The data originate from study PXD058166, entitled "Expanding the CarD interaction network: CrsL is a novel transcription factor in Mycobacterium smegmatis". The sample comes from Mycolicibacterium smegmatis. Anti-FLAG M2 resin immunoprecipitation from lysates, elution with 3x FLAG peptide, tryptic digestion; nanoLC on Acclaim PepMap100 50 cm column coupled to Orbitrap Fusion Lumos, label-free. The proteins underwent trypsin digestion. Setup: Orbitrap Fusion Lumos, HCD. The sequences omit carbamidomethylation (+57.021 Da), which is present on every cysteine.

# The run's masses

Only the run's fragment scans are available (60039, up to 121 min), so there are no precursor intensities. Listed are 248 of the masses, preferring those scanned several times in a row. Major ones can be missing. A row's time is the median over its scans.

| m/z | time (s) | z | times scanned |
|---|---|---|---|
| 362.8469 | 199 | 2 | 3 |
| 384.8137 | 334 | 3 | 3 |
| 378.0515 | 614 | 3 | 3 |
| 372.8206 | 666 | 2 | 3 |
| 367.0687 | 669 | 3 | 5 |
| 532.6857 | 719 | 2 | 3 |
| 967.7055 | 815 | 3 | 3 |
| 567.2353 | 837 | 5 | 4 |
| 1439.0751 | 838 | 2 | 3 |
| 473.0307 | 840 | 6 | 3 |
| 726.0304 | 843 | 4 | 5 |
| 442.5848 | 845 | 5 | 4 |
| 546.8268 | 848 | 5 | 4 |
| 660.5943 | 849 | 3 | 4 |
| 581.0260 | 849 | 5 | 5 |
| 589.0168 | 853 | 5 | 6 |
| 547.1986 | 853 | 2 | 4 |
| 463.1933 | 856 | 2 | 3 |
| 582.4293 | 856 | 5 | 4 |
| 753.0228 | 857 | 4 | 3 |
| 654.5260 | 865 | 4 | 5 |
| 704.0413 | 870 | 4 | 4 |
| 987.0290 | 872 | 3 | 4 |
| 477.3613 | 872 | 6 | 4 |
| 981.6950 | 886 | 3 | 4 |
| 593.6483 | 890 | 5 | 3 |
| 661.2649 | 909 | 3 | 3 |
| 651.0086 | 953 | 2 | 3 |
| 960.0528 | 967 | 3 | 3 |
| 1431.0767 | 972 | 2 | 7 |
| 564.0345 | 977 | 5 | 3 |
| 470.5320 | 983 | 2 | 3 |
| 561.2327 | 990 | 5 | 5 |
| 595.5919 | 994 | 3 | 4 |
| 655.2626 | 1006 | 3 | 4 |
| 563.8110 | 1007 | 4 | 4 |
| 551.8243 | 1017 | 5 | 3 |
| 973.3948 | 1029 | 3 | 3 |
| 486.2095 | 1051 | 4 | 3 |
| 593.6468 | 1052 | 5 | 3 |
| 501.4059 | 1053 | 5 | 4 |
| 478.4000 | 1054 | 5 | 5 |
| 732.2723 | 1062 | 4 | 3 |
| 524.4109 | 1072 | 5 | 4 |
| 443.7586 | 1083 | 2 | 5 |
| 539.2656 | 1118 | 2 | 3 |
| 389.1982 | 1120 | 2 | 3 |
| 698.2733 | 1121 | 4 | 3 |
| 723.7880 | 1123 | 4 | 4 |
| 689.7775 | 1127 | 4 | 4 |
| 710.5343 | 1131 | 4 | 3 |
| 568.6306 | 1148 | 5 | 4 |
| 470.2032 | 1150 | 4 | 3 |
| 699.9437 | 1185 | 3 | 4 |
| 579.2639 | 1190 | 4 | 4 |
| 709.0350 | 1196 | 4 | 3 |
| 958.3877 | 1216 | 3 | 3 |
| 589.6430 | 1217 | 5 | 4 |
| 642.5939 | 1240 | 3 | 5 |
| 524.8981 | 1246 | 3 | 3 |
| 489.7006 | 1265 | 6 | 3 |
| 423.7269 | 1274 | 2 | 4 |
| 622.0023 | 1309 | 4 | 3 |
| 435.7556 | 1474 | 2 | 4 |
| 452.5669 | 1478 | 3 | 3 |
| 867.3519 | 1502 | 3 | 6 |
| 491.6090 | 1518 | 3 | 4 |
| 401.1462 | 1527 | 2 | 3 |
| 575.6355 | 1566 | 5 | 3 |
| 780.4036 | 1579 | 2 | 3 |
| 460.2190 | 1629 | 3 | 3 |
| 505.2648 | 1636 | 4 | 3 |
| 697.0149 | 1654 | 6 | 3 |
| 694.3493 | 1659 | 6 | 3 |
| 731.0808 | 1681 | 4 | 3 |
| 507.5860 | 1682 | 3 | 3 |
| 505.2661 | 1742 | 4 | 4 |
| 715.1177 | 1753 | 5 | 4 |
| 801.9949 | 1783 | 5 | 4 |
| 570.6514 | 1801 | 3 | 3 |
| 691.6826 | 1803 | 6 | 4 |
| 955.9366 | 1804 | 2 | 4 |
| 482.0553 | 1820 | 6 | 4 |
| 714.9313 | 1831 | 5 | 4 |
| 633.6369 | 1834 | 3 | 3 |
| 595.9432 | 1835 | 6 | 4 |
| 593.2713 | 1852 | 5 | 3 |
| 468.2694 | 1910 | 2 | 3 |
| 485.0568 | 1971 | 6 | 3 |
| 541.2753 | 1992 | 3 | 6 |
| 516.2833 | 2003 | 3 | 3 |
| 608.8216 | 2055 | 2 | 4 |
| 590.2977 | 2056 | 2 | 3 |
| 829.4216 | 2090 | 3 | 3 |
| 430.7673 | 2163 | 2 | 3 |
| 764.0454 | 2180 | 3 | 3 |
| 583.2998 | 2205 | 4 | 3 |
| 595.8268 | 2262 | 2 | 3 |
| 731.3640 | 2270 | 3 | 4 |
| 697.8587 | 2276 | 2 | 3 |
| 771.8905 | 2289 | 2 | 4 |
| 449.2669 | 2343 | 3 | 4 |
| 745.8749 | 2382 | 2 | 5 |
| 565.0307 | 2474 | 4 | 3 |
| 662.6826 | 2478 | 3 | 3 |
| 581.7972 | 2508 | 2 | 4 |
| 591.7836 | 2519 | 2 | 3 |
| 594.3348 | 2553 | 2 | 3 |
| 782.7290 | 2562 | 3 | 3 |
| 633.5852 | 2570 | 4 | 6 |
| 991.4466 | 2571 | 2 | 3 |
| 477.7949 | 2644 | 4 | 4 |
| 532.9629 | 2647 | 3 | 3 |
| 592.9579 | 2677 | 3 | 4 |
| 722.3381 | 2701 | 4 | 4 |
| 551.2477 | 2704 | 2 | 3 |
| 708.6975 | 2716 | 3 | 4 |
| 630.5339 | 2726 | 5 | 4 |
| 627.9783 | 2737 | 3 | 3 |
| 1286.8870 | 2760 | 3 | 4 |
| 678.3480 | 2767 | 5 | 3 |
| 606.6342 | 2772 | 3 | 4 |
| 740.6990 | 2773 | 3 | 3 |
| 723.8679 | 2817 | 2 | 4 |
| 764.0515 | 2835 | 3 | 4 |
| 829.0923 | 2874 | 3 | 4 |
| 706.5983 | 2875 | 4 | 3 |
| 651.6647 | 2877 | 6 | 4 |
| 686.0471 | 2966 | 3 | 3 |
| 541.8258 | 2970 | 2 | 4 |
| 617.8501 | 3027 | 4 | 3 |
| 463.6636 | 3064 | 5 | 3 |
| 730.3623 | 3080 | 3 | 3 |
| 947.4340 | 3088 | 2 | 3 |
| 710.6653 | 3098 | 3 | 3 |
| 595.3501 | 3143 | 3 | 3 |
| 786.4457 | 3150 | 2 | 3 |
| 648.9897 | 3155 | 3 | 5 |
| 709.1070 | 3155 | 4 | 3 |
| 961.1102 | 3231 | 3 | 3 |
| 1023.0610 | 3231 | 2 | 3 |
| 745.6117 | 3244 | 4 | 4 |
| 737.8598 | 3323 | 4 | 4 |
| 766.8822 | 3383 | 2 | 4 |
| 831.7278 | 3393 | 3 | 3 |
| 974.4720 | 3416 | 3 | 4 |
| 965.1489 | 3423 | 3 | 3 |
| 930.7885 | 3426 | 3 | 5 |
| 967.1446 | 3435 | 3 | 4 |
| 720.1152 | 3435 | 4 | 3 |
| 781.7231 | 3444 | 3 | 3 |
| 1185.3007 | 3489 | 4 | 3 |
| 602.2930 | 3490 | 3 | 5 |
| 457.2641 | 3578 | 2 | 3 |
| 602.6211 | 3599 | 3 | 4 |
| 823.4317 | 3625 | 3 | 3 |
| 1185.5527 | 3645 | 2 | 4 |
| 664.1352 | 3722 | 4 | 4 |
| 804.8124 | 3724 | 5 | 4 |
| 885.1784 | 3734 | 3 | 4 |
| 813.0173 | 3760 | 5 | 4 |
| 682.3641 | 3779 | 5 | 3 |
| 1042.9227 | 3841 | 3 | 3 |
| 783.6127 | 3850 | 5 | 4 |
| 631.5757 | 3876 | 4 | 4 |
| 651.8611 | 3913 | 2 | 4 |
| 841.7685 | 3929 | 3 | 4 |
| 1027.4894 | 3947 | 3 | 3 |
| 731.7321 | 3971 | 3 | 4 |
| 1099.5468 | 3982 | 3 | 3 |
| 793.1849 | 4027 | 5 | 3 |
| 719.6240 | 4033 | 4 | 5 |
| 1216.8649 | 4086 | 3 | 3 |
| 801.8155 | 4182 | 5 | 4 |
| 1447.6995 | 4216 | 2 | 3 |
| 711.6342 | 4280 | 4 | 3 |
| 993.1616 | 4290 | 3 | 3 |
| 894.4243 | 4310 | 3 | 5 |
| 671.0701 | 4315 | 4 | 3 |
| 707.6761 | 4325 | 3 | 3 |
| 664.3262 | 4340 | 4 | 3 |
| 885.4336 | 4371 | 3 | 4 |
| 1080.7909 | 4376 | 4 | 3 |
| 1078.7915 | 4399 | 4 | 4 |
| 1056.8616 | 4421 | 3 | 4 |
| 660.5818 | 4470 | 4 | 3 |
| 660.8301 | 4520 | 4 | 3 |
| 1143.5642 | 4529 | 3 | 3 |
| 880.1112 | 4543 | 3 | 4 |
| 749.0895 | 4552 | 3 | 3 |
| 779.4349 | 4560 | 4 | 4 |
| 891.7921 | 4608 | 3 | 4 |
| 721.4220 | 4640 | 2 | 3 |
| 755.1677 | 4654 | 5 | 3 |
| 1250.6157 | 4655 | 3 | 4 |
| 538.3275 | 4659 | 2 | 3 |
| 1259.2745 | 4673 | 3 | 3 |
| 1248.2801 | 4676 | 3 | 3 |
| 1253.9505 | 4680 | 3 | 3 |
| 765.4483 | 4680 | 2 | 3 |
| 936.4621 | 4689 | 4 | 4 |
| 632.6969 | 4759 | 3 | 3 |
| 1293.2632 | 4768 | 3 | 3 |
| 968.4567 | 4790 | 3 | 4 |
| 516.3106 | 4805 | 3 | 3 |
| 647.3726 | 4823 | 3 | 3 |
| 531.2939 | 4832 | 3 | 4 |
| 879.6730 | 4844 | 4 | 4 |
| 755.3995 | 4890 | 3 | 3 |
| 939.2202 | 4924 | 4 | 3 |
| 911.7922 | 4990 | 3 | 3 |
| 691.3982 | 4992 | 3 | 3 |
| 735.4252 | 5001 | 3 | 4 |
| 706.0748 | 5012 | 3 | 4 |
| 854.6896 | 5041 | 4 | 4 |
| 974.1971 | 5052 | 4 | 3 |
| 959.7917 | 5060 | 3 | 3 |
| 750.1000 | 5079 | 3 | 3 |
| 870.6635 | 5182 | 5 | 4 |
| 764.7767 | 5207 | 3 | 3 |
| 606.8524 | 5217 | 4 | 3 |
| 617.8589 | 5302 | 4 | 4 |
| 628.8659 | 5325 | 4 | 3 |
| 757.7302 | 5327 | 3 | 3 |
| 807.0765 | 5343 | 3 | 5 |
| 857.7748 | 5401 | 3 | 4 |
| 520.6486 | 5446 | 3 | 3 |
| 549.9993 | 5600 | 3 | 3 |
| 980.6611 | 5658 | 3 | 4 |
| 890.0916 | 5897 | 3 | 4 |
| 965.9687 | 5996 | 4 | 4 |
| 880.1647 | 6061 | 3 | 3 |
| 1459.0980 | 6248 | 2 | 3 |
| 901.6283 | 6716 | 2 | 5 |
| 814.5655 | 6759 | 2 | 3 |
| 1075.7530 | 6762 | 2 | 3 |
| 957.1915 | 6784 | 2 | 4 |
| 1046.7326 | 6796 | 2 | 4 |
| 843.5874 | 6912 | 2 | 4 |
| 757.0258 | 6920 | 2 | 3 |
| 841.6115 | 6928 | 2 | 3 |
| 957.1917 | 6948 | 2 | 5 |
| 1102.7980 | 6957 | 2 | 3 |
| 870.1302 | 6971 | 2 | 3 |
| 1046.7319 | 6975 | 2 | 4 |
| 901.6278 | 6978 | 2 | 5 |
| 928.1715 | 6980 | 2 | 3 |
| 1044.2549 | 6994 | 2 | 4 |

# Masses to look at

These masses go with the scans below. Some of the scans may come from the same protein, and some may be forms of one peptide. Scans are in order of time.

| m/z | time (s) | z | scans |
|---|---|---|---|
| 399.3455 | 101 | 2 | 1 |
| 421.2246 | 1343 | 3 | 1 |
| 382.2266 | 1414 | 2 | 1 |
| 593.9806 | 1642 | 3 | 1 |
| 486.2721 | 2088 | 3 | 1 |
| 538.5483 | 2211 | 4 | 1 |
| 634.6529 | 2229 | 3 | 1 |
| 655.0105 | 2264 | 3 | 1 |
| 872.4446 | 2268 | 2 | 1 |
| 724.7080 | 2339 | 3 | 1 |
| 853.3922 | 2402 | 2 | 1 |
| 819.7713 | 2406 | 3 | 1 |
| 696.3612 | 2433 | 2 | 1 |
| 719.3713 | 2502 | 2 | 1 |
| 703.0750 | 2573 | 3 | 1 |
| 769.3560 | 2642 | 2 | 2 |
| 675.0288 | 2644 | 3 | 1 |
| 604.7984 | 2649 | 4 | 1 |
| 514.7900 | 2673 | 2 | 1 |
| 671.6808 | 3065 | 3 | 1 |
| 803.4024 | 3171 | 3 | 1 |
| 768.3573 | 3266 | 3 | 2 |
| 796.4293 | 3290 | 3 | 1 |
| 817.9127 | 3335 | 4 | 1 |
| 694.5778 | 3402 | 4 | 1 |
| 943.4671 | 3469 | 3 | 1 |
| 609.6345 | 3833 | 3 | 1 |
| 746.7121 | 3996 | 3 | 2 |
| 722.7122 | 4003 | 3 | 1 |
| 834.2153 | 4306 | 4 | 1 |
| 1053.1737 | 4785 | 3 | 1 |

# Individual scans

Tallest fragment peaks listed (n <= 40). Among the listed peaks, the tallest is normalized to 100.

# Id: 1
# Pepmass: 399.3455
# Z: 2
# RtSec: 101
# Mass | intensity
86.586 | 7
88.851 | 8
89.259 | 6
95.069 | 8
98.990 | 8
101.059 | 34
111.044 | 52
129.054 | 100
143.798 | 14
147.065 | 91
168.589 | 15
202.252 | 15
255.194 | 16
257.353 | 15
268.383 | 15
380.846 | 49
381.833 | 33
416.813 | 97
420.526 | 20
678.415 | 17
Putative peptide: none found

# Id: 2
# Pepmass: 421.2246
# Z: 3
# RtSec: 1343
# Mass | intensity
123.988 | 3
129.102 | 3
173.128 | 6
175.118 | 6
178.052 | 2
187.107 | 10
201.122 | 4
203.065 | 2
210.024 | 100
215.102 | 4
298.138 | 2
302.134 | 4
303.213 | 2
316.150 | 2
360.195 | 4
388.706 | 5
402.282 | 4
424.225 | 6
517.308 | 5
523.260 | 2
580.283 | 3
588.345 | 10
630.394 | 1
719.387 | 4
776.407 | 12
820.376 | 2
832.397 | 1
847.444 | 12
Putative peptide: LSDVAGMADVKR
Probability: 0.99
Alternative assignments: none
Interpreted peaks: 776.41 = y7, 847.44 = y8, 588.35 = y5, 424.23 = y8^2+, 173.13 = a2, 175.12 = y1, 388.71 = y7^2+, 517.31 = y4, 402.28 = y3, 302.13 = internal-SDV, 201.12 = b2, 360.20 = y6^2+, 719.39 = y6, 298.14 = b3-H2O, 303.21 = y2, 316.15 = b3

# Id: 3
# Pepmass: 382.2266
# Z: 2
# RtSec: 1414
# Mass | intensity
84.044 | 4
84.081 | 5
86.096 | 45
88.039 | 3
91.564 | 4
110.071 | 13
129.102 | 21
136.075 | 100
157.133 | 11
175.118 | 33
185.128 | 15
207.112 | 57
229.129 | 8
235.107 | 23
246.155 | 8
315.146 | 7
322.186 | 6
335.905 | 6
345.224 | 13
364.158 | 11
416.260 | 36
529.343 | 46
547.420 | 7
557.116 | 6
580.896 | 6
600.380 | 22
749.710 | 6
Putative peptide: YALAVAR
Probability: 0.95
Alternative assignments: none
Interpreted peaks: 136.08 = imm Y, 207.11 = a2, 529.34 = y5, 86.10 = imm L/I, 416.26 = y4, 175.12 = y1, 235.11 = b2, 600.38 = y6, 185.13 = internal-AL, 345.22 = y3, 157.13 = internal-AL-CO, 246.16 = y2, 229.13 = y2-NH3

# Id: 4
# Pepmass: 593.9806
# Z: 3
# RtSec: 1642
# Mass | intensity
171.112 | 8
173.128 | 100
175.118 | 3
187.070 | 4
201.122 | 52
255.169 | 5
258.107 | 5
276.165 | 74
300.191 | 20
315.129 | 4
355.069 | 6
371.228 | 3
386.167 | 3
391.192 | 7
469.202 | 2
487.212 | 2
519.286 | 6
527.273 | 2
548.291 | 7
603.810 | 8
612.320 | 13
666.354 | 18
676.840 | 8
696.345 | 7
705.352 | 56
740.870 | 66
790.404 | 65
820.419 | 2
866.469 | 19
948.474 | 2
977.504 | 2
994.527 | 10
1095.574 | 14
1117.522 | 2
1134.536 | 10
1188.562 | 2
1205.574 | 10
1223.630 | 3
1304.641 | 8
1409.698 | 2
Putative peptide: SIVAGEQTQTVFKDTR
Probability: 0.99
Alternative assignments: none
Interpreted peaks: 173.13 = a2, 276.17 = y2, 740.87 = y13^2+, 790.40 = y14^2+, 705.35 = y12^2+, 201.12 = b2, 300.19 = b3, 866.47 = y7, 666.35 = y5, 1095.57 = y9, 612.32 = y10^2+, 994.53 = y8, 171.11 = internal-VA, 676.84 = y11^2+, 603.81 = y10-NH3^2+, 548.29 = y9^2+, 391.19 = y3, 696.35 = y12-H2O^2+, 519.29 = y4, 258.11 = internal-EQ, 315.13 = internal-GEQ, 187.07 = internal-GE, 371.23 = b4, 386.17 = internal-AGEQ, 1223.63 = y10, 175.12 = y1, 977.50 = y8-NH3, 527.27 = y14^3+, 487.21 = internal-EQTQ, 1409.70 = y12

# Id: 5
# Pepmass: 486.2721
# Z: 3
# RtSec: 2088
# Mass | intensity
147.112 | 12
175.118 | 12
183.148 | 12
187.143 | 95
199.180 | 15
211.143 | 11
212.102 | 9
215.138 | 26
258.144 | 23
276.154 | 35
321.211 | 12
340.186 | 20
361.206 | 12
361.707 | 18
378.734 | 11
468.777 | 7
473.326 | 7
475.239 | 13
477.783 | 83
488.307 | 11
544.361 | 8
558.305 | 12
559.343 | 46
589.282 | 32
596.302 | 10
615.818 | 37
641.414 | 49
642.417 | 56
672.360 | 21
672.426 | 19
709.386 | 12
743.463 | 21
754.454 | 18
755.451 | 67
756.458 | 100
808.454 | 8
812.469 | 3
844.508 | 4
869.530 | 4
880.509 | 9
Putative peptide: LIDRVSAINWNR
Probability: 0.99
Alternative assignments: none
Interpreted peaks: 615.82 = y10^2+, 589.28 = y4, 258.14 = internal-VSA, 672.36 = y11^2+, 199.18 = a2, 475.24 = y3, 175.12 = y1, 558.31 = y9^2+

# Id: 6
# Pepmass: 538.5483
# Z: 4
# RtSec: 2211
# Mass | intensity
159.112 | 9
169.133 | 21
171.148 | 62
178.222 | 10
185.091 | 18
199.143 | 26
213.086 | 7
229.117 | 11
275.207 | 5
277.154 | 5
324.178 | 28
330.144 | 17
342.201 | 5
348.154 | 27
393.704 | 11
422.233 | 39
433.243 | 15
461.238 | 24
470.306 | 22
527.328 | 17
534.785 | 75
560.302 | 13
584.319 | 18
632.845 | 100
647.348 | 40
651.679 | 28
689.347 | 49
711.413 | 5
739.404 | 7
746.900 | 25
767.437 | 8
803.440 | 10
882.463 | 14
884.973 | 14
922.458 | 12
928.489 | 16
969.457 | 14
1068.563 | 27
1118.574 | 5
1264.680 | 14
Putative peptide: VVPSYLLDPVSVDKSNYKK
Probability: 0.99
Alternative assignments: none
Interpreted peaks: 632.85 = y11^2+, 534.79 = y9^2+, 171.15 = a2, 689.35 = internal-PSYLLD, 422.23 = y11^3+, 651.68 = y17^3+, 348.15 = internal-PSY, 1068.56 = y9, 199.14 = b2, 746.90 = y13^2+, 461.24 = internal-PSYL, 584.32 = y10^2+, 185.09 = internal-PS, 330.14 = internal-PSY-H2O, 928.49 = y16^2+, 884.97 = y15^2+, 1264.68 = y11, 882.46 = y7, 229.12 = internal-LD, 803.44 = y14^2+, 767.44 = y6, 213.09 = internal-DP, 342.20 = internal-LLD, 277.15 = internal-YL, 275.21 = y2
Another precursor seems to contribute: TRVIGPDDDPDFLR/3 at m/z 539.27, with 470.31 = b4, 527.33 = b5, 647.35 = y5, 739.40 = b7, 969.46 = b9

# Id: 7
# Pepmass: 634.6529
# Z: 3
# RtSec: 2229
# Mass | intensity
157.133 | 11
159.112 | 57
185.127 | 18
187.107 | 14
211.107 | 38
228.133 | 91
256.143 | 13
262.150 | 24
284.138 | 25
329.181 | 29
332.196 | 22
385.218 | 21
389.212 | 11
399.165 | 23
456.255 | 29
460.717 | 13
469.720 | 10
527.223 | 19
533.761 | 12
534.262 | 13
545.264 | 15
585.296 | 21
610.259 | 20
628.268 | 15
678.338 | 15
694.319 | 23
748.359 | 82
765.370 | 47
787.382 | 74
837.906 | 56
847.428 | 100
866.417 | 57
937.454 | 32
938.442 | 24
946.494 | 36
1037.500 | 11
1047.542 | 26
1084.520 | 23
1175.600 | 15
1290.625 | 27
Putative peptide: none found
A peptide near this m/z would explain some peaks: LAFATSSLTDSR/2 at m/z 634.83, with 185.13 = b2, 262.15 = y2, 332.20 = b3, 678.34 = y6, 765.37 = y7, 866.42 = y8, 937.45 = y9, 1084.52 = y10

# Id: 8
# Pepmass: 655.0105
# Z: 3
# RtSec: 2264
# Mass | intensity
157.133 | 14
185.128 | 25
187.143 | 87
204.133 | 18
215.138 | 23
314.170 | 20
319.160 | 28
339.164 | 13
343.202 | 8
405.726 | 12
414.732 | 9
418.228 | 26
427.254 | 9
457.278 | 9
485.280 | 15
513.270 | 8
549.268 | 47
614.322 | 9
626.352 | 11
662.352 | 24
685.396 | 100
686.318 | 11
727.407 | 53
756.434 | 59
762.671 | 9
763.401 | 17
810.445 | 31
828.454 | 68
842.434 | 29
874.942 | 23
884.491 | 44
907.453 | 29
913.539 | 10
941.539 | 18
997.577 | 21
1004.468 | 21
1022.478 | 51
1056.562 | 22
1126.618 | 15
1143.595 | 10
Putative peptide: TINRLETIDSGTIMVDGK
Probability: 0.99
Alternative assignments: none
Interpreted peaks: 187.14 = a2, 828.45 = b7, 727.41 = b6, 1022.48 = y10, 549.27 = y5, 810.45 = b7-H2O, 907.45 = y9, 319.16 = y3, 418.23 = y4, 662.35 = y6, 215.14 = b2, 874.94 = y16^2+, 1056.56 = b9, 1004.47 = y10-H2O, 204.13 = y2, 941.54 = b8, 763.40 = y7, 485.28 = b4, 405.73 = b7-H2O^2+, 1143.60 = b10, 913.54 = a8, 414.73 = b7^2+
Another precursor seems to contribute: ALELQAPSVVQR/2 at m/z 655.87, with 185.13 = b2, 314.17 = b3, 427.25 = b4, 626.35 = b6, 685.40 = y6, 756.43 = y7, 884.49 = y8, 997.58 = y9, 1126.62 = y10

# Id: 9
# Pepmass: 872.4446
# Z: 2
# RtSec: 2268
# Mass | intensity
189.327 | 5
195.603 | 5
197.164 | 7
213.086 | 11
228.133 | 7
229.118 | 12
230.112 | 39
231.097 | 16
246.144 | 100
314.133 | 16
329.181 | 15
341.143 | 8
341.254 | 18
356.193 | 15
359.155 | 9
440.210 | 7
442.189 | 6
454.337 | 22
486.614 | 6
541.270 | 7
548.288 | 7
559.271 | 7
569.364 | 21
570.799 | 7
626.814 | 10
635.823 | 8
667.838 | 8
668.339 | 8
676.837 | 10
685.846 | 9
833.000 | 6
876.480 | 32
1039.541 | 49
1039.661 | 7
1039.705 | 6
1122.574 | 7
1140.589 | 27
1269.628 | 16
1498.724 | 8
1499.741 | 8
Putative peptide: KVLIDSGYYTETQVQ
Probability: 0.99
Alternative assignments: none
Interpreted peaks: 246.14 = y2, 1039.54 = b9, 230.11 = internal-TQ, 876.48 = b8, 1140.59 = b10, 454.34 = b4, 569.36 = b5, 341.25 = b3, 1269.63 = b11, 231.10 = internal-TE, 329.18 = internal-TQV, 356.19 = y3-H2O, 229.12 = y2-NH3, 213.09 = internal-TE-H2O, 676.84 = b12-H2O^2+, 359.16 = internal-ETQ, 685.85 = b12^2+, 341.14 = internal-ETQ-H2O, 1498.72 = b13, 228.13 = y2-H2O, 1122.57 = b10-H2O, 570.80 = b10^2+

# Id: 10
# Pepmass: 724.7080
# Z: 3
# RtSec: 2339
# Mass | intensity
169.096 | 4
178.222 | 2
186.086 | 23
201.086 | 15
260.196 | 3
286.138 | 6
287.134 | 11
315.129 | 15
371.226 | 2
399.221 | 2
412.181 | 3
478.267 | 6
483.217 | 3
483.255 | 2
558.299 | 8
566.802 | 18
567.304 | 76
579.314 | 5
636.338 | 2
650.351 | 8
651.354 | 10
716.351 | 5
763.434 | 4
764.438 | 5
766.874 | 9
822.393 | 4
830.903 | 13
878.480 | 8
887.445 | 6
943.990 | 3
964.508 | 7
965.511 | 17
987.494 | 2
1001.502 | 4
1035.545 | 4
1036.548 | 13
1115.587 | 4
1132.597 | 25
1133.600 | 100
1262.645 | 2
Putative peptide: AVDLLQTCSAALSSTPRPER
Probability: 0.90
Alternative assignments: none
Interpreted peaks: 830.90 = y15^2+, 287.13 = y2-NH3, 766.87 = y14^2+, 286.14 = b3, 887.45 = y16^2+, 716.35 = y13^2+, 1001.50 = y18^2+, 822.39 = y15-NH3^2+, 943.99 = y17^2+, 399.22 = b4, 371.23 = a4, 636.34 = y12^2+
Another precursor seems to contribute: GGAEPASNLATSMLK/2 at m/z 723.87, with 186.09 = b3, 260.20 = y2, 315.13 = b4, 412.18 = b5, 478.27 = y4, 483.22 = b6, 579.31 = y5, 650.35 = y6, 763.43 = y7, 964.51 = y9, 1035.55 = y10, 1132.60 = y11

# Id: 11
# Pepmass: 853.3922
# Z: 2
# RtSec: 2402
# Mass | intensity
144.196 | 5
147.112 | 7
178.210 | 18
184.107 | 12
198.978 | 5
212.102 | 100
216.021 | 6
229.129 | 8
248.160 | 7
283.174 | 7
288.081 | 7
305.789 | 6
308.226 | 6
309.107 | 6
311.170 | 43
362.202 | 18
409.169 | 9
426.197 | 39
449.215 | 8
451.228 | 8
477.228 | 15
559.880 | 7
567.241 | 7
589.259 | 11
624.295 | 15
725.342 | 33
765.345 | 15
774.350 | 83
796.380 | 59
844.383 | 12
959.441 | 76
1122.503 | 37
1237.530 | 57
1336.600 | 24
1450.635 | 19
Putative peptide: GTPNVDYYATFDNTK
Probability: 0.99
Alternative assignments: none
Interpreted peaks: 212.10 = internal-PN, 774.35 = y13^2+, 959.44 = y8, 796.38 = y7, 1237.53 = y10, 311.17 = internal-PNV, 426.20 = internal-PNVD, 1122.50 = y9, 725.34 = y6, 1336.60 = y11, 1450.64 = y12, 362.20 = y3, 624.30 = y5, 477.23 = y4, 765.35 = y13-H2O^2+, 844.38 = p-H2O^2+, 184.11 = internal-PN-CO, 589.26 = internal-PNVDY, 451.23 = b5-H2O, 567.24 = b6-NH3, 147.11 = y1, 248.16 = y2

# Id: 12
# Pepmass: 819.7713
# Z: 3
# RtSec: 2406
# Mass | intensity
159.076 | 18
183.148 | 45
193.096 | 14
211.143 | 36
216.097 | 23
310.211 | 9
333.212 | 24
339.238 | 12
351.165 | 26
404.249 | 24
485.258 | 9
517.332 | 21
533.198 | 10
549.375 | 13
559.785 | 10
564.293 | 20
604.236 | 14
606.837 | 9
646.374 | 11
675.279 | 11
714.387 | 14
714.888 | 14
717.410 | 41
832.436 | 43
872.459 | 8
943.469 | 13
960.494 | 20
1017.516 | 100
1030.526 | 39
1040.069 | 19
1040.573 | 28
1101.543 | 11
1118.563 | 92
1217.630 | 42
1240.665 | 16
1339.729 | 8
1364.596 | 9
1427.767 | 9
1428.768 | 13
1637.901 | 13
Putative peptide: SAGYGNAAKPLPIVTGQDAELASVK
Probability: 0.99
Alternative assignments: none
Interpreted peaks: 1017.52 = y10, 1118.56 = y11, 183.15 = internal-PL-CO, 832.44 = y8, 1217.63 = y12, 717.41 = y7, 1030.53 = b11, 211.14 = internal-PL, 1040.57 = y21^2+ M+1, 333.21 = y3, 404.25 = y4, 216.10 = b3, 517.33 = y5, 564.29 = b12^2+, 960.49 = y9, 1040.07 = y21^2+, 159.08 = b2, 1240.67 = b13, 604.24 = b7-NH3, 714.89 = y14^2+ M+1, 714.39 = y14^2+, 1637.90 = y16, 1428.77 = y14 M+1, 943.47 = y9-NH3, 339.24 = internal-KPL, 646.37 = y6, 1101.54 = y11-NH3, 533.20 = b6-NH3, 559.79 = y11^2+, 310.21 = internal-PIV, 1427.77 = y14, 1339.73 = b14

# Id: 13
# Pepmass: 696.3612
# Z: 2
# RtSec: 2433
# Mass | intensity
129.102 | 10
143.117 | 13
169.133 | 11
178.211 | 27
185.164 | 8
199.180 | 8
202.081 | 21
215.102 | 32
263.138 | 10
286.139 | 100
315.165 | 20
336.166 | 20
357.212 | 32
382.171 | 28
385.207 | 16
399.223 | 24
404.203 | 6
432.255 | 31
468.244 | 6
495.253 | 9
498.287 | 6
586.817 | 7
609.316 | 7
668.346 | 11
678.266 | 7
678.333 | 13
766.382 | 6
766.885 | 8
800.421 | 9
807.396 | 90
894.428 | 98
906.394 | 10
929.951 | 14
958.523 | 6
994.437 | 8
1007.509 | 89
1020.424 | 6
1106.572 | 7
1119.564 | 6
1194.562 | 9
Putative peptide: VDAVLSPYDGISR
Probability: 0.99
Alternative assignments: none
Interpreted peaks: 286.14 = b3, 894.43 = y8, 807.40 = y7, 1007.51 = y9, 215.10 = b2, 357.21 = a4, 432.26 = y4, 399.22 = internal-DAVL, 385.21 = b4, 495.25 = y9-H2O^2+, 1106.57 = y10, 498.29 = b5, 404.20 = y7^2+

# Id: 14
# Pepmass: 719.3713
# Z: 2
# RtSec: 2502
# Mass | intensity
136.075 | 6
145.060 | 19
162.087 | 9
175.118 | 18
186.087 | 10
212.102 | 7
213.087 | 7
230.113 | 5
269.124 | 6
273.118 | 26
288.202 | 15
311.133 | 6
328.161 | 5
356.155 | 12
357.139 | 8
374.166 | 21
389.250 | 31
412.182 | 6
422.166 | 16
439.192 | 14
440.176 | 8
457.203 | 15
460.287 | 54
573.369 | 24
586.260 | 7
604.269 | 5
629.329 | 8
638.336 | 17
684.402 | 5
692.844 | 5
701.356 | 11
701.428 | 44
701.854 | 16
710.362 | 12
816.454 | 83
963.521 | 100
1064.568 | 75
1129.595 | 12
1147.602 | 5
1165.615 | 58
Putative peptide: SGQTTFDQIATLR
Probability: 0.99
Alternative assignments: none
Interpreted peaks: 963.52 = y8, 816.45 = y7, 1064.57 = y9, 1165.62 = y10, 460.29 = y4, 701.43 = y6, 389.25 = y3, 273.12 = b3, 573.37 = y5, 374.17 = b4, 145.06 = b2, 175.12 = y1, 638.34 = y11-H2O^2+, 288.20 = y2, 457.20 = b5-H2O, 710.36 = p-H2O^2+, 356.16 = b4-H2O, 186.09 = internal-GQ, 357.14 = b4-NH3, 212.10 = internal-QT-H2O, 604.27 = b6-H2O, 230.11 = internal-QT, 684.40 = y6-NH3, 1147.60 = y10-H2O

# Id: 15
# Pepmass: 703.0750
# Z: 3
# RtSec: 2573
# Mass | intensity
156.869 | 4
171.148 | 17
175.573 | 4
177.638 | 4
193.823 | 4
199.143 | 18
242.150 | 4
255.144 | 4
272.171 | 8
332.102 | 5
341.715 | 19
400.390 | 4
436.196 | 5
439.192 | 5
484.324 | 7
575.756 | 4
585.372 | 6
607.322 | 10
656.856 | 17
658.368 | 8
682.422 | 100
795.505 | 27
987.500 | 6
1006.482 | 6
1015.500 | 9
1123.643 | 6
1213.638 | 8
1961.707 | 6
Putative peptide: VVVTKETVQDNVLPTIVPR
Probability: 0.90
Alternative assignments: none
Interpreted peaks: 682.42 = y6, 795.51 = y7, 341.72 = y6^2+, 199.14 = b2, 171.15 = a2, 656.86 = b12^2+, 607.32 = b11^2+, 1213.64 = b11, 272.17 = y2, 484.32 = y4, 585.37 = y5, 1123.64 = y10, 255.14 = y2-NH3

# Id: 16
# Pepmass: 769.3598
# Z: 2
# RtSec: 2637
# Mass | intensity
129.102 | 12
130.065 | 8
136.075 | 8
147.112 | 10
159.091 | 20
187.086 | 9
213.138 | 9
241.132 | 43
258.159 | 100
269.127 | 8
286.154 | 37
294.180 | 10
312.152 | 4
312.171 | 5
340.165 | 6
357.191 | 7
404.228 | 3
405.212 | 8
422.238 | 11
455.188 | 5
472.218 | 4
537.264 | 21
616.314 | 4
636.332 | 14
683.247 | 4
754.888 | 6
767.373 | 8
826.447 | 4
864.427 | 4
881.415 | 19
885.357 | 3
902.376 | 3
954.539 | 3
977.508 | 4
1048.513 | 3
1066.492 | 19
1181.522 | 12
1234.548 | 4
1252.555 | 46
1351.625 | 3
Putative peptide: WVADGQNMVDQFK
Probability: 0.99
Alternative assignments: none
Interpreted peaks: 258.16 = a2, 1252.56 = y11, 286.15 = b2, 537.26 = y4, 159.09 = imm W, 881.42 = y7, 1066.49 = y9, 636.33 = y5, 1181.52 = y10, 129.10 = y1-H2O, 422.24 = y3, 294.18 = y2, 147.11 = y1, 405.21 = y3-NH3, 767.37 = y6, 357.19 = b3, 472.22 = b4, 1234.55 = y11-H2O, 1351.63 = y12, 902.38 = b8, 885.36 = b8-NH3, 404.23 = y3-H2O

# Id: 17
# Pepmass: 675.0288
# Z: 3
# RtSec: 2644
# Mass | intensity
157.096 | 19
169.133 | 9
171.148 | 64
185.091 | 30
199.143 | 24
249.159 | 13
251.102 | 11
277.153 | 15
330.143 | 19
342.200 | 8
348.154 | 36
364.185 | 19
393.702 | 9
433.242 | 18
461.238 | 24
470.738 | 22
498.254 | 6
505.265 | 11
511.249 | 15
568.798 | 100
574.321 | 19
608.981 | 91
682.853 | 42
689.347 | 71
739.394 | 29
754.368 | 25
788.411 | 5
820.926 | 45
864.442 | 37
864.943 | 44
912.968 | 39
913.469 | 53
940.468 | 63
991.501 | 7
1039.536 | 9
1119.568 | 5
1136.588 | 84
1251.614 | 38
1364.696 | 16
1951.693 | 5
Relative to scan 6, the neutral mass is about 128.10 Da lighter. Shared peaks include that scan's b2. Shifted by that mass, divided by the ion's charge: that scan's y7 to 754.37 (y6 here), y9 to 940.47 (y8 here), y9^2+ to 470.74 (y8^2+ here), y11 to 1136.59 (y10 here), y11^2+ to 568.80 (y10^2+ here).
Putative peptide: VVPSYLLDPVSVDKSNYK
Probability: 0.99
Alternative assignments: none
Interpreted peaks: 568.80 = y10^2+, 608.98 = y16^3+, 1136.59 = y10, 689.35 = internal-PSYLLD, 171.15 = a2, 940.47 = y8, 913.47 = y16^2+ M+1, 820.93 = y14^2+, 864.94 = y15^2+ M+1, 682.85 = y12^2+, 912.97 = y16^2+, 1251.61 = y11, 864.44 = y15^2+, 348.15 = internal-PSY, 185.09 = internal-PS, 739.39 = y13^2+, 754.37 = y6, 199.14 = b2, 461.24 = internal-PSYL, 470.74 = y8^2+, 330.14 = internal-PSY-H2O, 364.19 = internal-SYL, 157.10 = internal-PS-CO, 574.32 = internal-PSYLL, 1364.70 = y12, 511.25 = y4, 277.15 = internal-YL, 249.16 = internal-YL-CO, 505.27 = internal-YLLD, 251.10 = internal-SY, 1039.54 = y9, 342.20 = internal-LLD, 498.25 = internal-PVSVD, 1119.57 = y10-NH3

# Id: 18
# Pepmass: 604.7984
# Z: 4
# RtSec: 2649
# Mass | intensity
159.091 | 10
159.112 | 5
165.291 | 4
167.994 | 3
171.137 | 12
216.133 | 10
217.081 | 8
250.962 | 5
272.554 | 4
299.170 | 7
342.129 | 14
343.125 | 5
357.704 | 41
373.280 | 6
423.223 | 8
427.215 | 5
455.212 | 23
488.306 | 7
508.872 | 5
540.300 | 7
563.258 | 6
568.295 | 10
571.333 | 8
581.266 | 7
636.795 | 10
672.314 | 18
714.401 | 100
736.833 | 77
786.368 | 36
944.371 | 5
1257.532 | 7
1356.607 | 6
Putative peptide: SKAEIDTQDHFAEVMPEDLIK
Probability: 0.90
Alternative assignments: none
Interpreted peaks: 714.40 = y6, 736.83 = b13^2+, 357.70 = y6^2+, 786.37 = b14^2+, 455.21 = internal-PEDL, 672.31 = b12^2+, 342.13 = internal-PED, 636.80 = b11^2+, 216.13 = b2, 568.30 = internal-PEDLI, 423.22 = y7^2+, 217.08 = internal-DT, 488.31 = y4, 563.26 = b10^2+, 373.28 = y3

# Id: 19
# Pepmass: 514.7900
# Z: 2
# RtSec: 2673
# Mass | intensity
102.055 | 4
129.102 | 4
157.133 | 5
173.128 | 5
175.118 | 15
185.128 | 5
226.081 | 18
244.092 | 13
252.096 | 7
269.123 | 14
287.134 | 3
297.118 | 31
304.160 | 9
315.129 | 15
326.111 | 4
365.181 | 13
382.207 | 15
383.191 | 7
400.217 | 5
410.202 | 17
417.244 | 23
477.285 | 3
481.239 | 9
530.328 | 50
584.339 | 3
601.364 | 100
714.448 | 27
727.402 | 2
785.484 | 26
Putative peptide: ENALALLER
Probability: 0.99
Alternative assignments: none
Interpreted peaks: 601.36 = y5, 530.33 = y4, 297.12 = b3-H2O, 714.45 = y6, 785.48 = y7, 417.24 = y3, 226.08 = b2-H2O, 410.20 = b4-H2O, 175.12 = y1, 315.13 = b3, 244.09 = b2, 304.16 = y2, 481.24 = b5-H2O, 185.13 = internal-AL, 157.13 = internal-AL-CO, 400.22 = y3-NH3, 102.06 = a1, 584.34 = y5-NH3, 287.13 = a3

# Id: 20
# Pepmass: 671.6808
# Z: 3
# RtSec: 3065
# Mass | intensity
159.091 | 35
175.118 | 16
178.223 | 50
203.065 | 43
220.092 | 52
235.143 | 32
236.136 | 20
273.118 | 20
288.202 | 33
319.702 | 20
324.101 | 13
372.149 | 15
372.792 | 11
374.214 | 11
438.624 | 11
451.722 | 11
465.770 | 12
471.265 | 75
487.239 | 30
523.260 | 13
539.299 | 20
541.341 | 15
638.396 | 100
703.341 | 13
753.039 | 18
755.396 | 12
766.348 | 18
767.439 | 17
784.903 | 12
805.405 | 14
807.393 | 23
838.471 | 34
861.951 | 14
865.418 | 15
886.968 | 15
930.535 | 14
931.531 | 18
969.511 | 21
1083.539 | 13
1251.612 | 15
Putative peptide: TACLTGVAQAAMAEPGLPVR
Probability: 0.90
Alternative assignments: none
Interpreted peaks: 638.40 = y6, 838.47 = y8, 969.51 = y9, 319.70 = y6^2+, 767.44 = y7, 175.12 = y1, 541.34 = y5, 703.34 = b7

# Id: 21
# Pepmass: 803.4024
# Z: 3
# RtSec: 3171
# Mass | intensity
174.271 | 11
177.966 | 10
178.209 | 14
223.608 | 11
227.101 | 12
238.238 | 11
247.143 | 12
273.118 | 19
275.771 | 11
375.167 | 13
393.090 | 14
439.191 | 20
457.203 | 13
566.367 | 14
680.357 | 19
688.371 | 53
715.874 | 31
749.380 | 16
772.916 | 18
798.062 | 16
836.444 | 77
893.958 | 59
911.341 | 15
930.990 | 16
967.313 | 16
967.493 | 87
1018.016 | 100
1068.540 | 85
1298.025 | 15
Putative peptide: SGQTTFDQIATLRWDGGLAQSR
Probability: 0.90
Alternative assignments: none
Interpreted peaks: 1018.02 = y18^2+, 967.49 = y17^2+, 1068.54 = y19^2+, 836.44 = y15^2+, 893.96 = y16^2+, 688.37 = y7, 715.87 = y13^2+, 680.36 = y12^2+, 273.12 = b3, 457.20 = b5-H2O

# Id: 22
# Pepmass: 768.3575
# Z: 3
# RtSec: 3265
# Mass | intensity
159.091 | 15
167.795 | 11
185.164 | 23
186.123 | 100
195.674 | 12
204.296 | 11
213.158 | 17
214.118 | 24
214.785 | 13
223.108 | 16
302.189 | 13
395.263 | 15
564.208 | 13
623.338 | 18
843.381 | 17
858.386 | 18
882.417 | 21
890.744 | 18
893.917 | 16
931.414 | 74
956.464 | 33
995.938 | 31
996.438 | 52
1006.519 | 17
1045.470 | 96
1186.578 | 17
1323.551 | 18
Putative peptide: NVVEFGNRDGAFDDLANYMR
Probability: 0.60
Alternative assignments: none
Interpreted peaks: 186.12 = a2, 1045.47 = y18^2+, 931.41 = y16^2+, 996.44 = y17^2+ M+1, 995.94 = y17^2+, 214.12 = b2, 882.42 = y7

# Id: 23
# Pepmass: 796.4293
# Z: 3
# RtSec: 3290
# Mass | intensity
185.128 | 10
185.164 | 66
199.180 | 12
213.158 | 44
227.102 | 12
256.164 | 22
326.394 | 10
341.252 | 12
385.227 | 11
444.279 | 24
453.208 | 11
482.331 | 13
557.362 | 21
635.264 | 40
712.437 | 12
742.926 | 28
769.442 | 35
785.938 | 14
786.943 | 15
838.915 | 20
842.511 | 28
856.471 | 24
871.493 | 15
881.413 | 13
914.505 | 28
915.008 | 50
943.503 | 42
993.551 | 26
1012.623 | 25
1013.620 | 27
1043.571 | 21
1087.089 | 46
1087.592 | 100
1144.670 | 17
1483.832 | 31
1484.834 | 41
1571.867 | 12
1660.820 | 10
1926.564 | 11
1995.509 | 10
Putative peptide: LAALLTQPGTTYDVSSPDLPTVK
Probability: 0.90
Alternative assignments: none
Interpreted peaks: 943.50 = y9, 635.26 = internal-PGTTYD, 769.44 = y7, 444.28 = y4, 856.47 = y8, 256.16 = b3, 557.36 = y5, 838.92 = y16^2+, 482.33 = b5, 385.23 = y7^2+, 185.13 = b2

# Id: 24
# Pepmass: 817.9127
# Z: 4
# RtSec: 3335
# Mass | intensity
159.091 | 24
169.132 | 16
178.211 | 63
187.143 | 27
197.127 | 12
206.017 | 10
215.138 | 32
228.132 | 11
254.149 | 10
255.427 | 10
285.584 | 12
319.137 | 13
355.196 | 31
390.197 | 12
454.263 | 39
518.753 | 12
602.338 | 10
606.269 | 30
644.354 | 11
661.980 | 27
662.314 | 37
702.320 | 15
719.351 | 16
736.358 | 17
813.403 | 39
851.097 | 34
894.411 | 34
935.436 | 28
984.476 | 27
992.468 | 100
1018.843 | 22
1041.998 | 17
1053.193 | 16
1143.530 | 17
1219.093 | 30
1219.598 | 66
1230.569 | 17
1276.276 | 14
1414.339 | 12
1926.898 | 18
Putative peptide: LTGNFWLPEKVPVSNDIQSWHTLTDNEK
Probability: 0.90
Alternative assignments: none
Interpreted peaks: 992.47 = y17^2+, 1219.60 = y21^2+ M+1, 813.40 = p-H2O^4+, 454.26 = internal-PEKV, 662.31 = y17^3+ M+1, 894.41 = y15^2+, 215.14 = b2, 355.20 = internal-PEK, 606.27 = y5, 1219.09 = y21^2+, 935.44 = y16-NH3^2+, 187.14 = a2, 661.98 = y17^3+, 159.09 = imm W, 1018.84 = y26^3+, 736.36 = y12^2+, 1143.53 = y9, 1042.00 = y18^2+, 1230.57 = y10, 719.35 = b6, 702.32 = b6-NH3, 319.14 = internal-GNF, 390.20 = y3, 197.13 = b2-H2O, 254.15 = b3-H2O

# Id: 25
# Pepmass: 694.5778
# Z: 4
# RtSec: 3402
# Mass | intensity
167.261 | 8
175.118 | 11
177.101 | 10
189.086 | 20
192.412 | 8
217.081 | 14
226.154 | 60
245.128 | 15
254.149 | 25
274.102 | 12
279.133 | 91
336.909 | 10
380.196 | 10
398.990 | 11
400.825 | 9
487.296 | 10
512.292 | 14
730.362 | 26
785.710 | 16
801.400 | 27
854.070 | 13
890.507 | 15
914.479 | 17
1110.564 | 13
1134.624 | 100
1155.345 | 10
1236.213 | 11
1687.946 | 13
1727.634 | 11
Putative peptide: TDGFSGADLAHICDTATQLAMSHSLR
Probability: 0.90
Alternative assignments: none
Interpreted peaks: 801.40 = y7, 730.36 = y6, 189.09 = a2, 914.48 = y8, 785.71 = y22^3+, 217.08 = b2, 512.29 = y4, 274.10 = b3, 175.12 = y1

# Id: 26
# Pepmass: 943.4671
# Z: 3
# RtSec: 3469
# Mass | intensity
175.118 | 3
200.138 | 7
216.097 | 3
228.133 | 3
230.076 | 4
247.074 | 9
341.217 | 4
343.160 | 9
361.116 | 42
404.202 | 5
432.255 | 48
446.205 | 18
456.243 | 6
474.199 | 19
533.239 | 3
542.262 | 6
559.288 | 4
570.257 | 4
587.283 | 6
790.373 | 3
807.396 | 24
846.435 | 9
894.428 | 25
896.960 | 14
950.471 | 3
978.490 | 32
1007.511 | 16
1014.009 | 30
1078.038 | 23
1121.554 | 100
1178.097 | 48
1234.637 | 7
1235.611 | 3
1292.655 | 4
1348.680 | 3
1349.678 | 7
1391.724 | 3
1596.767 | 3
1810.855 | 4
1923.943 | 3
Against scan 13, the neutral mass is about 1436.67 Da heavier. The peaks in common include that scan's y4, y7, y7^2+, y8 and y9.
Putative peptide: MDNLLSQAYTSGRVDAVLSPYDGISR
Probability: 0.99
Alternative assignments: none
Interpreted peaks: 1121.55 = y21^2+, 432.26 = y4, 1178.10 = y22^2+, 361.12 = b3, 978.49 = y18^2+, 1014.01 = y19^2+, 894.43 = y8, 807.40 = y7, 1078.04 = y20^2+, 474.20 = b4, 446.21 = a4, 1007.51 = y9, 896.96 = y17^2+, 247.07 = b2, 343.16 = internal-DNL, 846.44 = y16^2+, 200.14 = internal-NL-CO, 1234.64 = y23^2+, 587.28 = b5, 456.24 = internal-DNLL, 404.20 = y7^2+, 570.26 = b5-NH3, 341.22 = internal-NLL, 230.08 = internal-DN, 559.29 = a5, 228.13 = internal-NL, 216.10 = internal-SQ, 790.37 = y7-NH3, 175.12 = y1

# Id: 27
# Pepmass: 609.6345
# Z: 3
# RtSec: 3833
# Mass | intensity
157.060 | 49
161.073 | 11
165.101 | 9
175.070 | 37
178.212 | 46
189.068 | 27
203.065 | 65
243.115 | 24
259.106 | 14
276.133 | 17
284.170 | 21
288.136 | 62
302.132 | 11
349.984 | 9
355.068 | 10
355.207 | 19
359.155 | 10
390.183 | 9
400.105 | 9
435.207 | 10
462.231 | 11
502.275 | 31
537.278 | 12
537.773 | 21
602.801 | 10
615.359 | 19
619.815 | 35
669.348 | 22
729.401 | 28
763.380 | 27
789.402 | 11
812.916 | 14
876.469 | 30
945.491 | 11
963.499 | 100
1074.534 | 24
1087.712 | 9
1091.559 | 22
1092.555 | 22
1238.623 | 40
Putative peptide: SDVGMVFQSFNLFAHK
Probability: 0.99
Alternative assignments: none
Interpreted peaks: 963.50 = y8, 203.07 = b2, 288.14 = internal-VGM, 1238.62 = y10, 175.07 = a2, 619.82 = y10^2+, 502.28 = y4, 876.47 = y7, 729.40 = y6, 189.07 = internal-GM, 763.38 = y13^2+, 1074.53 = y9-NH3, 1092.56 = y9 M+1, 669.35 = y11^2+, 1091.56 = y9, 284.17 = y2, 537.77 = y9-NH3^2+, 615.36 = y5, 355.21 = y3, 276.13 = internal-FQ, 812.92 = y14^2+, 537.28 = y9-H2O^2+, 945.49 = y8-H2O, 161.07 = internal-GM-CO, 302.13 = b3, 462.23 = internal-VFQS, 435.21 = internal-GMVF, 359.16 = b4

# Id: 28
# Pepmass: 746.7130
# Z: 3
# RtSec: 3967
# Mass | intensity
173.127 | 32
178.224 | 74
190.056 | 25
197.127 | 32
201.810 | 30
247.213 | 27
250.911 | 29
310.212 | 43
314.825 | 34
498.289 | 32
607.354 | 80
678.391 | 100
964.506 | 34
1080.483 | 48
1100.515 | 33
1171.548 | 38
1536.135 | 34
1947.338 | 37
Putative peptide: STPVLIAEQQADCFAGVYLR
Probability: 0.90
Alternative assignments: none
Interpreted peaks: 678.39 = y6, 607.35 = y5, 310.21 = internal-PVL, 1171.55 = y10, 1100.52 = y9, 498.29 = b5

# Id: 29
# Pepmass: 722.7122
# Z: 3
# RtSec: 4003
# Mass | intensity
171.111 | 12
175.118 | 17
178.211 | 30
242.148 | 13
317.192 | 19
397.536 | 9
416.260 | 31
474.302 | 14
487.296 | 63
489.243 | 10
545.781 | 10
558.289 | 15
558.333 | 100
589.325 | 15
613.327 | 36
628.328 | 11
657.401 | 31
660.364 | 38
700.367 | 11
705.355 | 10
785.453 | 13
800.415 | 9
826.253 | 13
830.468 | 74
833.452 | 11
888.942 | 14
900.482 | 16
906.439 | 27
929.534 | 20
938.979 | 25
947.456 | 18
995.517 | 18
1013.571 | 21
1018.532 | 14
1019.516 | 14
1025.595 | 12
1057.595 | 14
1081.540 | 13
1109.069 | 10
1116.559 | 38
Putative peptide: AVSGELGANFYQVGIADVLSR
Probability: 0.90
Alternative assignments: none
Interpreted peaks: 830.47 = y8, 660.36 = y6, 929.53 = y9, 175.12 = y1, 589.33 = y5, 474.30 = y4, 1057.60 = y10, 242.15 = internal-LGA, 171.11 = b2
Another precursor seems to contribute: GGDLGGLHAGALASAADVDKVIDGAVAAVAAR/4 at m/z 722.89, with 317.19 = y3, 416.26 = y4, 487.30 = y5, 558.33 = y6, 657.40 = y7, 785.45 = y9, 900.48 = y10, 906.44 = b11, 1013.57 = y11, 1019.52 = b12

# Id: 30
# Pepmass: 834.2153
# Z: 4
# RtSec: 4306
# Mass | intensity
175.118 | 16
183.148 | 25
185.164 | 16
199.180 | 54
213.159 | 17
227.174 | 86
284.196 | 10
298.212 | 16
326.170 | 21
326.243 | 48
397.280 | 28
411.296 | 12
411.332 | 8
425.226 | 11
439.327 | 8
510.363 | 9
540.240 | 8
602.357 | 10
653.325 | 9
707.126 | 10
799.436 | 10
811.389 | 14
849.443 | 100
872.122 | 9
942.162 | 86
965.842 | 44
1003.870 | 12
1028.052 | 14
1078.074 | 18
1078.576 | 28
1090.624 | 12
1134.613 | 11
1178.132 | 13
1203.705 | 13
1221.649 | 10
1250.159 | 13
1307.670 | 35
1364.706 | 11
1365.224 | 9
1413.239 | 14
Putative peptide: LLVIAPIDGSSLTNTLQHAADLKIPVISYDR
Probability: 0.99
Alternative assignments: none
Interpreted peaks: 849.44 = y7, 227.17 = b2, 942.16 = y26^3+, 199.18 = a2, 326.24 = b3, 965.84 = y27^3+, 1307.67 = y24^2+, 397.28 = internal-LVIA, 1078.58 = y19^2+ M+1, 326.17 = internal-PID, 1078.07 = y19^2+, 213.16 = internal-LV, 185.16 = internal-LV-CO, 175.12 = y1, 1203.71 = y10, 1178.13 = y21^2+, 1250.16 = y23^2+, 1090.62 = y9, 425.23 = y7^2+, 1134.61 = y20^2+, 602.36 = y10^2+, 799.44 = y14^2+, 1221.65 = y22^2+, 284.20 = internal-VIA, 510.36 = b5, 872.12 = y24^3+, 653.33 = y5, 540.24 = y4, 411.33 = a4, 439.33 = b4

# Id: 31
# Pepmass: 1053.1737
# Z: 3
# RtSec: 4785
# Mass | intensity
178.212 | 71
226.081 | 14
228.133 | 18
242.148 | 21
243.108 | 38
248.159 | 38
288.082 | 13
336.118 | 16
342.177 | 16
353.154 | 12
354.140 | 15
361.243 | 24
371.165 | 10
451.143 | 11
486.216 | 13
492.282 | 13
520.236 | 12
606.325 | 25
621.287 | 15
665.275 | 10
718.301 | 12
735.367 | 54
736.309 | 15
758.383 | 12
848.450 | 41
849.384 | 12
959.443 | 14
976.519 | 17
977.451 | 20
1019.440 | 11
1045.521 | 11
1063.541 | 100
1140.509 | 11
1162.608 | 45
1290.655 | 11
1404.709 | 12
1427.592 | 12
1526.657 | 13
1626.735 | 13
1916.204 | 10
Putative peptide: ALGYDTDLQYGDDVVQNQVSQIENMITK
Probability: 0.99
Alternative assignments: none
Interpreted peaks: 1063.54 = y9, 735.37 = y6, 1162.61 = y10, 848.45 = y7, 248.16 = y2, 243.11 = internal-QN, 606.33 = y5, 361.24 = y3, 242.15 = b3, 977.45 = b9, 228.13 = internal-VQ, 336.12 = internal-GYD, 342.18 = internal-VQN, 621.29 = b6, 736.31 = b7, 959.44 = b9-H2O, 1526.66 = b14, 492.28 = y4, 288.08 = internal-GDD, 718.30 = b7-H2O, 520.24 = b5, 1427.59 = b13, 1404.71 = y12, 1290.66 = y11, 1140.51 = b10, 451.14 = internal-YGDD, 1045.52 = y9-H2O, 371.17 = internal-QNQ

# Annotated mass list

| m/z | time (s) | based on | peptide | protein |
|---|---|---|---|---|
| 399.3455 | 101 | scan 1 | unlabelled | - |
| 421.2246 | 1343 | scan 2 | LSDVAGMADVKR | Cell division control protein Cdc48, AAA+ ATPase family (I7G538) |
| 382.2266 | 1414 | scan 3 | YALAVAR | Lipoprotein peptidase LpqM (I7GD41) |
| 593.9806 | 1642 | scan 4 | SIVAGEQTQTVFKDTR | ABC transporter (A0QT42) |
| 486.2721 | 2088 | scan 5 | LIDRVSAINWNR | nrdF2 |
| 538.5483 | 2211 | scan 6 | VVPSYLLDPVSVDKSNYKK | ABC transporter (A0QT42) |
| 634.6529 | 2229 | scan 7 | unlabelled | - |
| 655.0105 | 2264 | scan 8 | TINRLETIDSGTIMVDGK | ABC-type polar-amino-acid transporter (I7G996) |
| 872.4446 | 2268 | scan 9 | KVLIDSGYYTETQVQ | ABC transporter (A0QT42) |
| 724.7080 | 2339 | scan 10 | AVDLLQTCSAALSSTPRPER | Cell division control protein Cdc48, AAA+ ATPase family (I7G538) |
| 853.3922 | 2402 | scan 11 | GTPNVDYYATFDNTK | ABC transporter (A0QT42) |
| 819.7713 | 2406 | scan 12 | SAGYGNAAKPLPIVTGQDAELASVK | ABC transporter (A0QT42) |
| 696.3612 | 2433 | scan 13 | VDAVLSPYDGISR | ABC transporter (A0QT42) |
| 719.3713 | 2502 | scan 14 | SGQTTFDQIATLR | ABC transporter (A0QT42) |
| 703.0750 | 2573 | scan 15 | VVVTKETVQDNVLPTIVPR | clpX |
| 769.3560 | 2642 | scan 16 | WVADGQNMVDQFK | ABC transporter (A0QT42) |
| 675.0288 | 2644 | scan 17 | VVPSYLLDPVSVDKSNYK | ABC transporter (A0QT42) |
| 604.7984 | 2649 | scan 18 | SKAEIDTQDHFAEVMPEDLIK | clpX |
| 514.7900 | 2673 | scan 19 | ENALALLER | ABC-type polar-amino-acid transporter (I7G996) |
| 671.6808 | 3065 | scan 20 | TACLTGVAQAAMAEPGLPVR | Lipoprotein peptidase LpqM (I7GD41) |
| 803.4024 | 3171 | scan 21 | SGQTTFDQIATLRWDGGLAQSR | ABC transporter (A0QT42) |
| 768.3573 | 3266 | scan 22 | NVVEFGNRDGAFDDLANYMR (uncertain) | Cell division control protein Cdc48, AAA+ ATPase family (I7G538), if the peptide is right |
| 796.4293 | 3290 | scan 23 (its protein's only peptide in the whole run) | LAALLTQPGTTYDVSSPDLPTVK | ftsQ (rests on one peptide) |
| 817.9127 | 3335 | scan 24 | LTGNFWLPEKVPVSNDIQSWHTLTDNEK | nrdF2 |
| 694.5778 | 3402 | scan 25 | TDGFSGADLAHICDTATQLAMSHSLR | Cell division control protein Cdc48, AAA+ ATPase family (I7G538) |
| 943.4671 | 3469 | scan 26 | MDNLLSQAYTSGRVDAVLSPYDGISR | ABC transporter (A0QT42) |
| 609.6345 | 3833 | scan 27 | SDVGMVFQSFNLFAHK | ABC-type polar-amino-acid transporter (I7G996) |
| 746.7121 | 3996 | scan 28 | STPVLIAEQQADCFAGVYLR | Lipoprotein peptidase LpqM (I7GD41) |
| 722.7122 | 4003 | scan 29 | AVSGELGANFYQVGIADVLSR | Cell division control protein Cdc48, AAA+ ATPase family (I7G538) |
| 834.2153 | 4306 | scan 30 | LLVIAPIDGSSLTNTLQHAADLKIPVISYDR | ABC transporter (A0QT42) |
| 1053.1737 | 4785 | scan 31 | ALGYDTDLQYGDDVVQNQVSQIENMITK | ABC transporter (A0QT42) |

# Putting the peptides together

- Scans 2, 10, 25 and 29: 4 peptides of Cell division control protein Cdc48, AAA+ ATPase family (MSMEI_1814, I7G538). These scans cover residues 83-102, 143-154, 197-217 and 344-369 of its 425 residues. Scan 22 may belong here too.
- Scans 3, 20 and 28: 3 peptides of Lipoprotein peptidase LpqM (MSMEI_4767, I7GD41). These scans cover residues 190-209, 395-401 and 416-435 of its 489 residues.
- Scans 4, 6, 9, 11, 12, 13, 14, 16, 17, 21, 26, 30 and 31: 13 peptides of ABC transporter (MSMEG_1704, A0QT42). These scans cover residues 53-93, 97-127, 131-145, 205-252, 260-300 and 333-365 of its 365 residues.
- Scans 5 and 24: 2 peptides of Ribonucleoside-diphosphate reductase subunit beta (nrdF2, I7FIW0). These scans cover residues 7-18 and 31-58 of its 324 residues.
- Scans 8, 19 and 27: 3 peptides of ABC-type polar-amino-acid transporter (MSMEI_2661, I7G996). These scans cover residues 65-82, 96-111 and 134-142 of its 261 residues.
- Scans 15 and 18: 2 peptides of ATP-dependent Clp protease ATP-binding subunit ClpX (clpX, A0R196). These scans cover residues 277-297 and 396-414 of its 426 residues.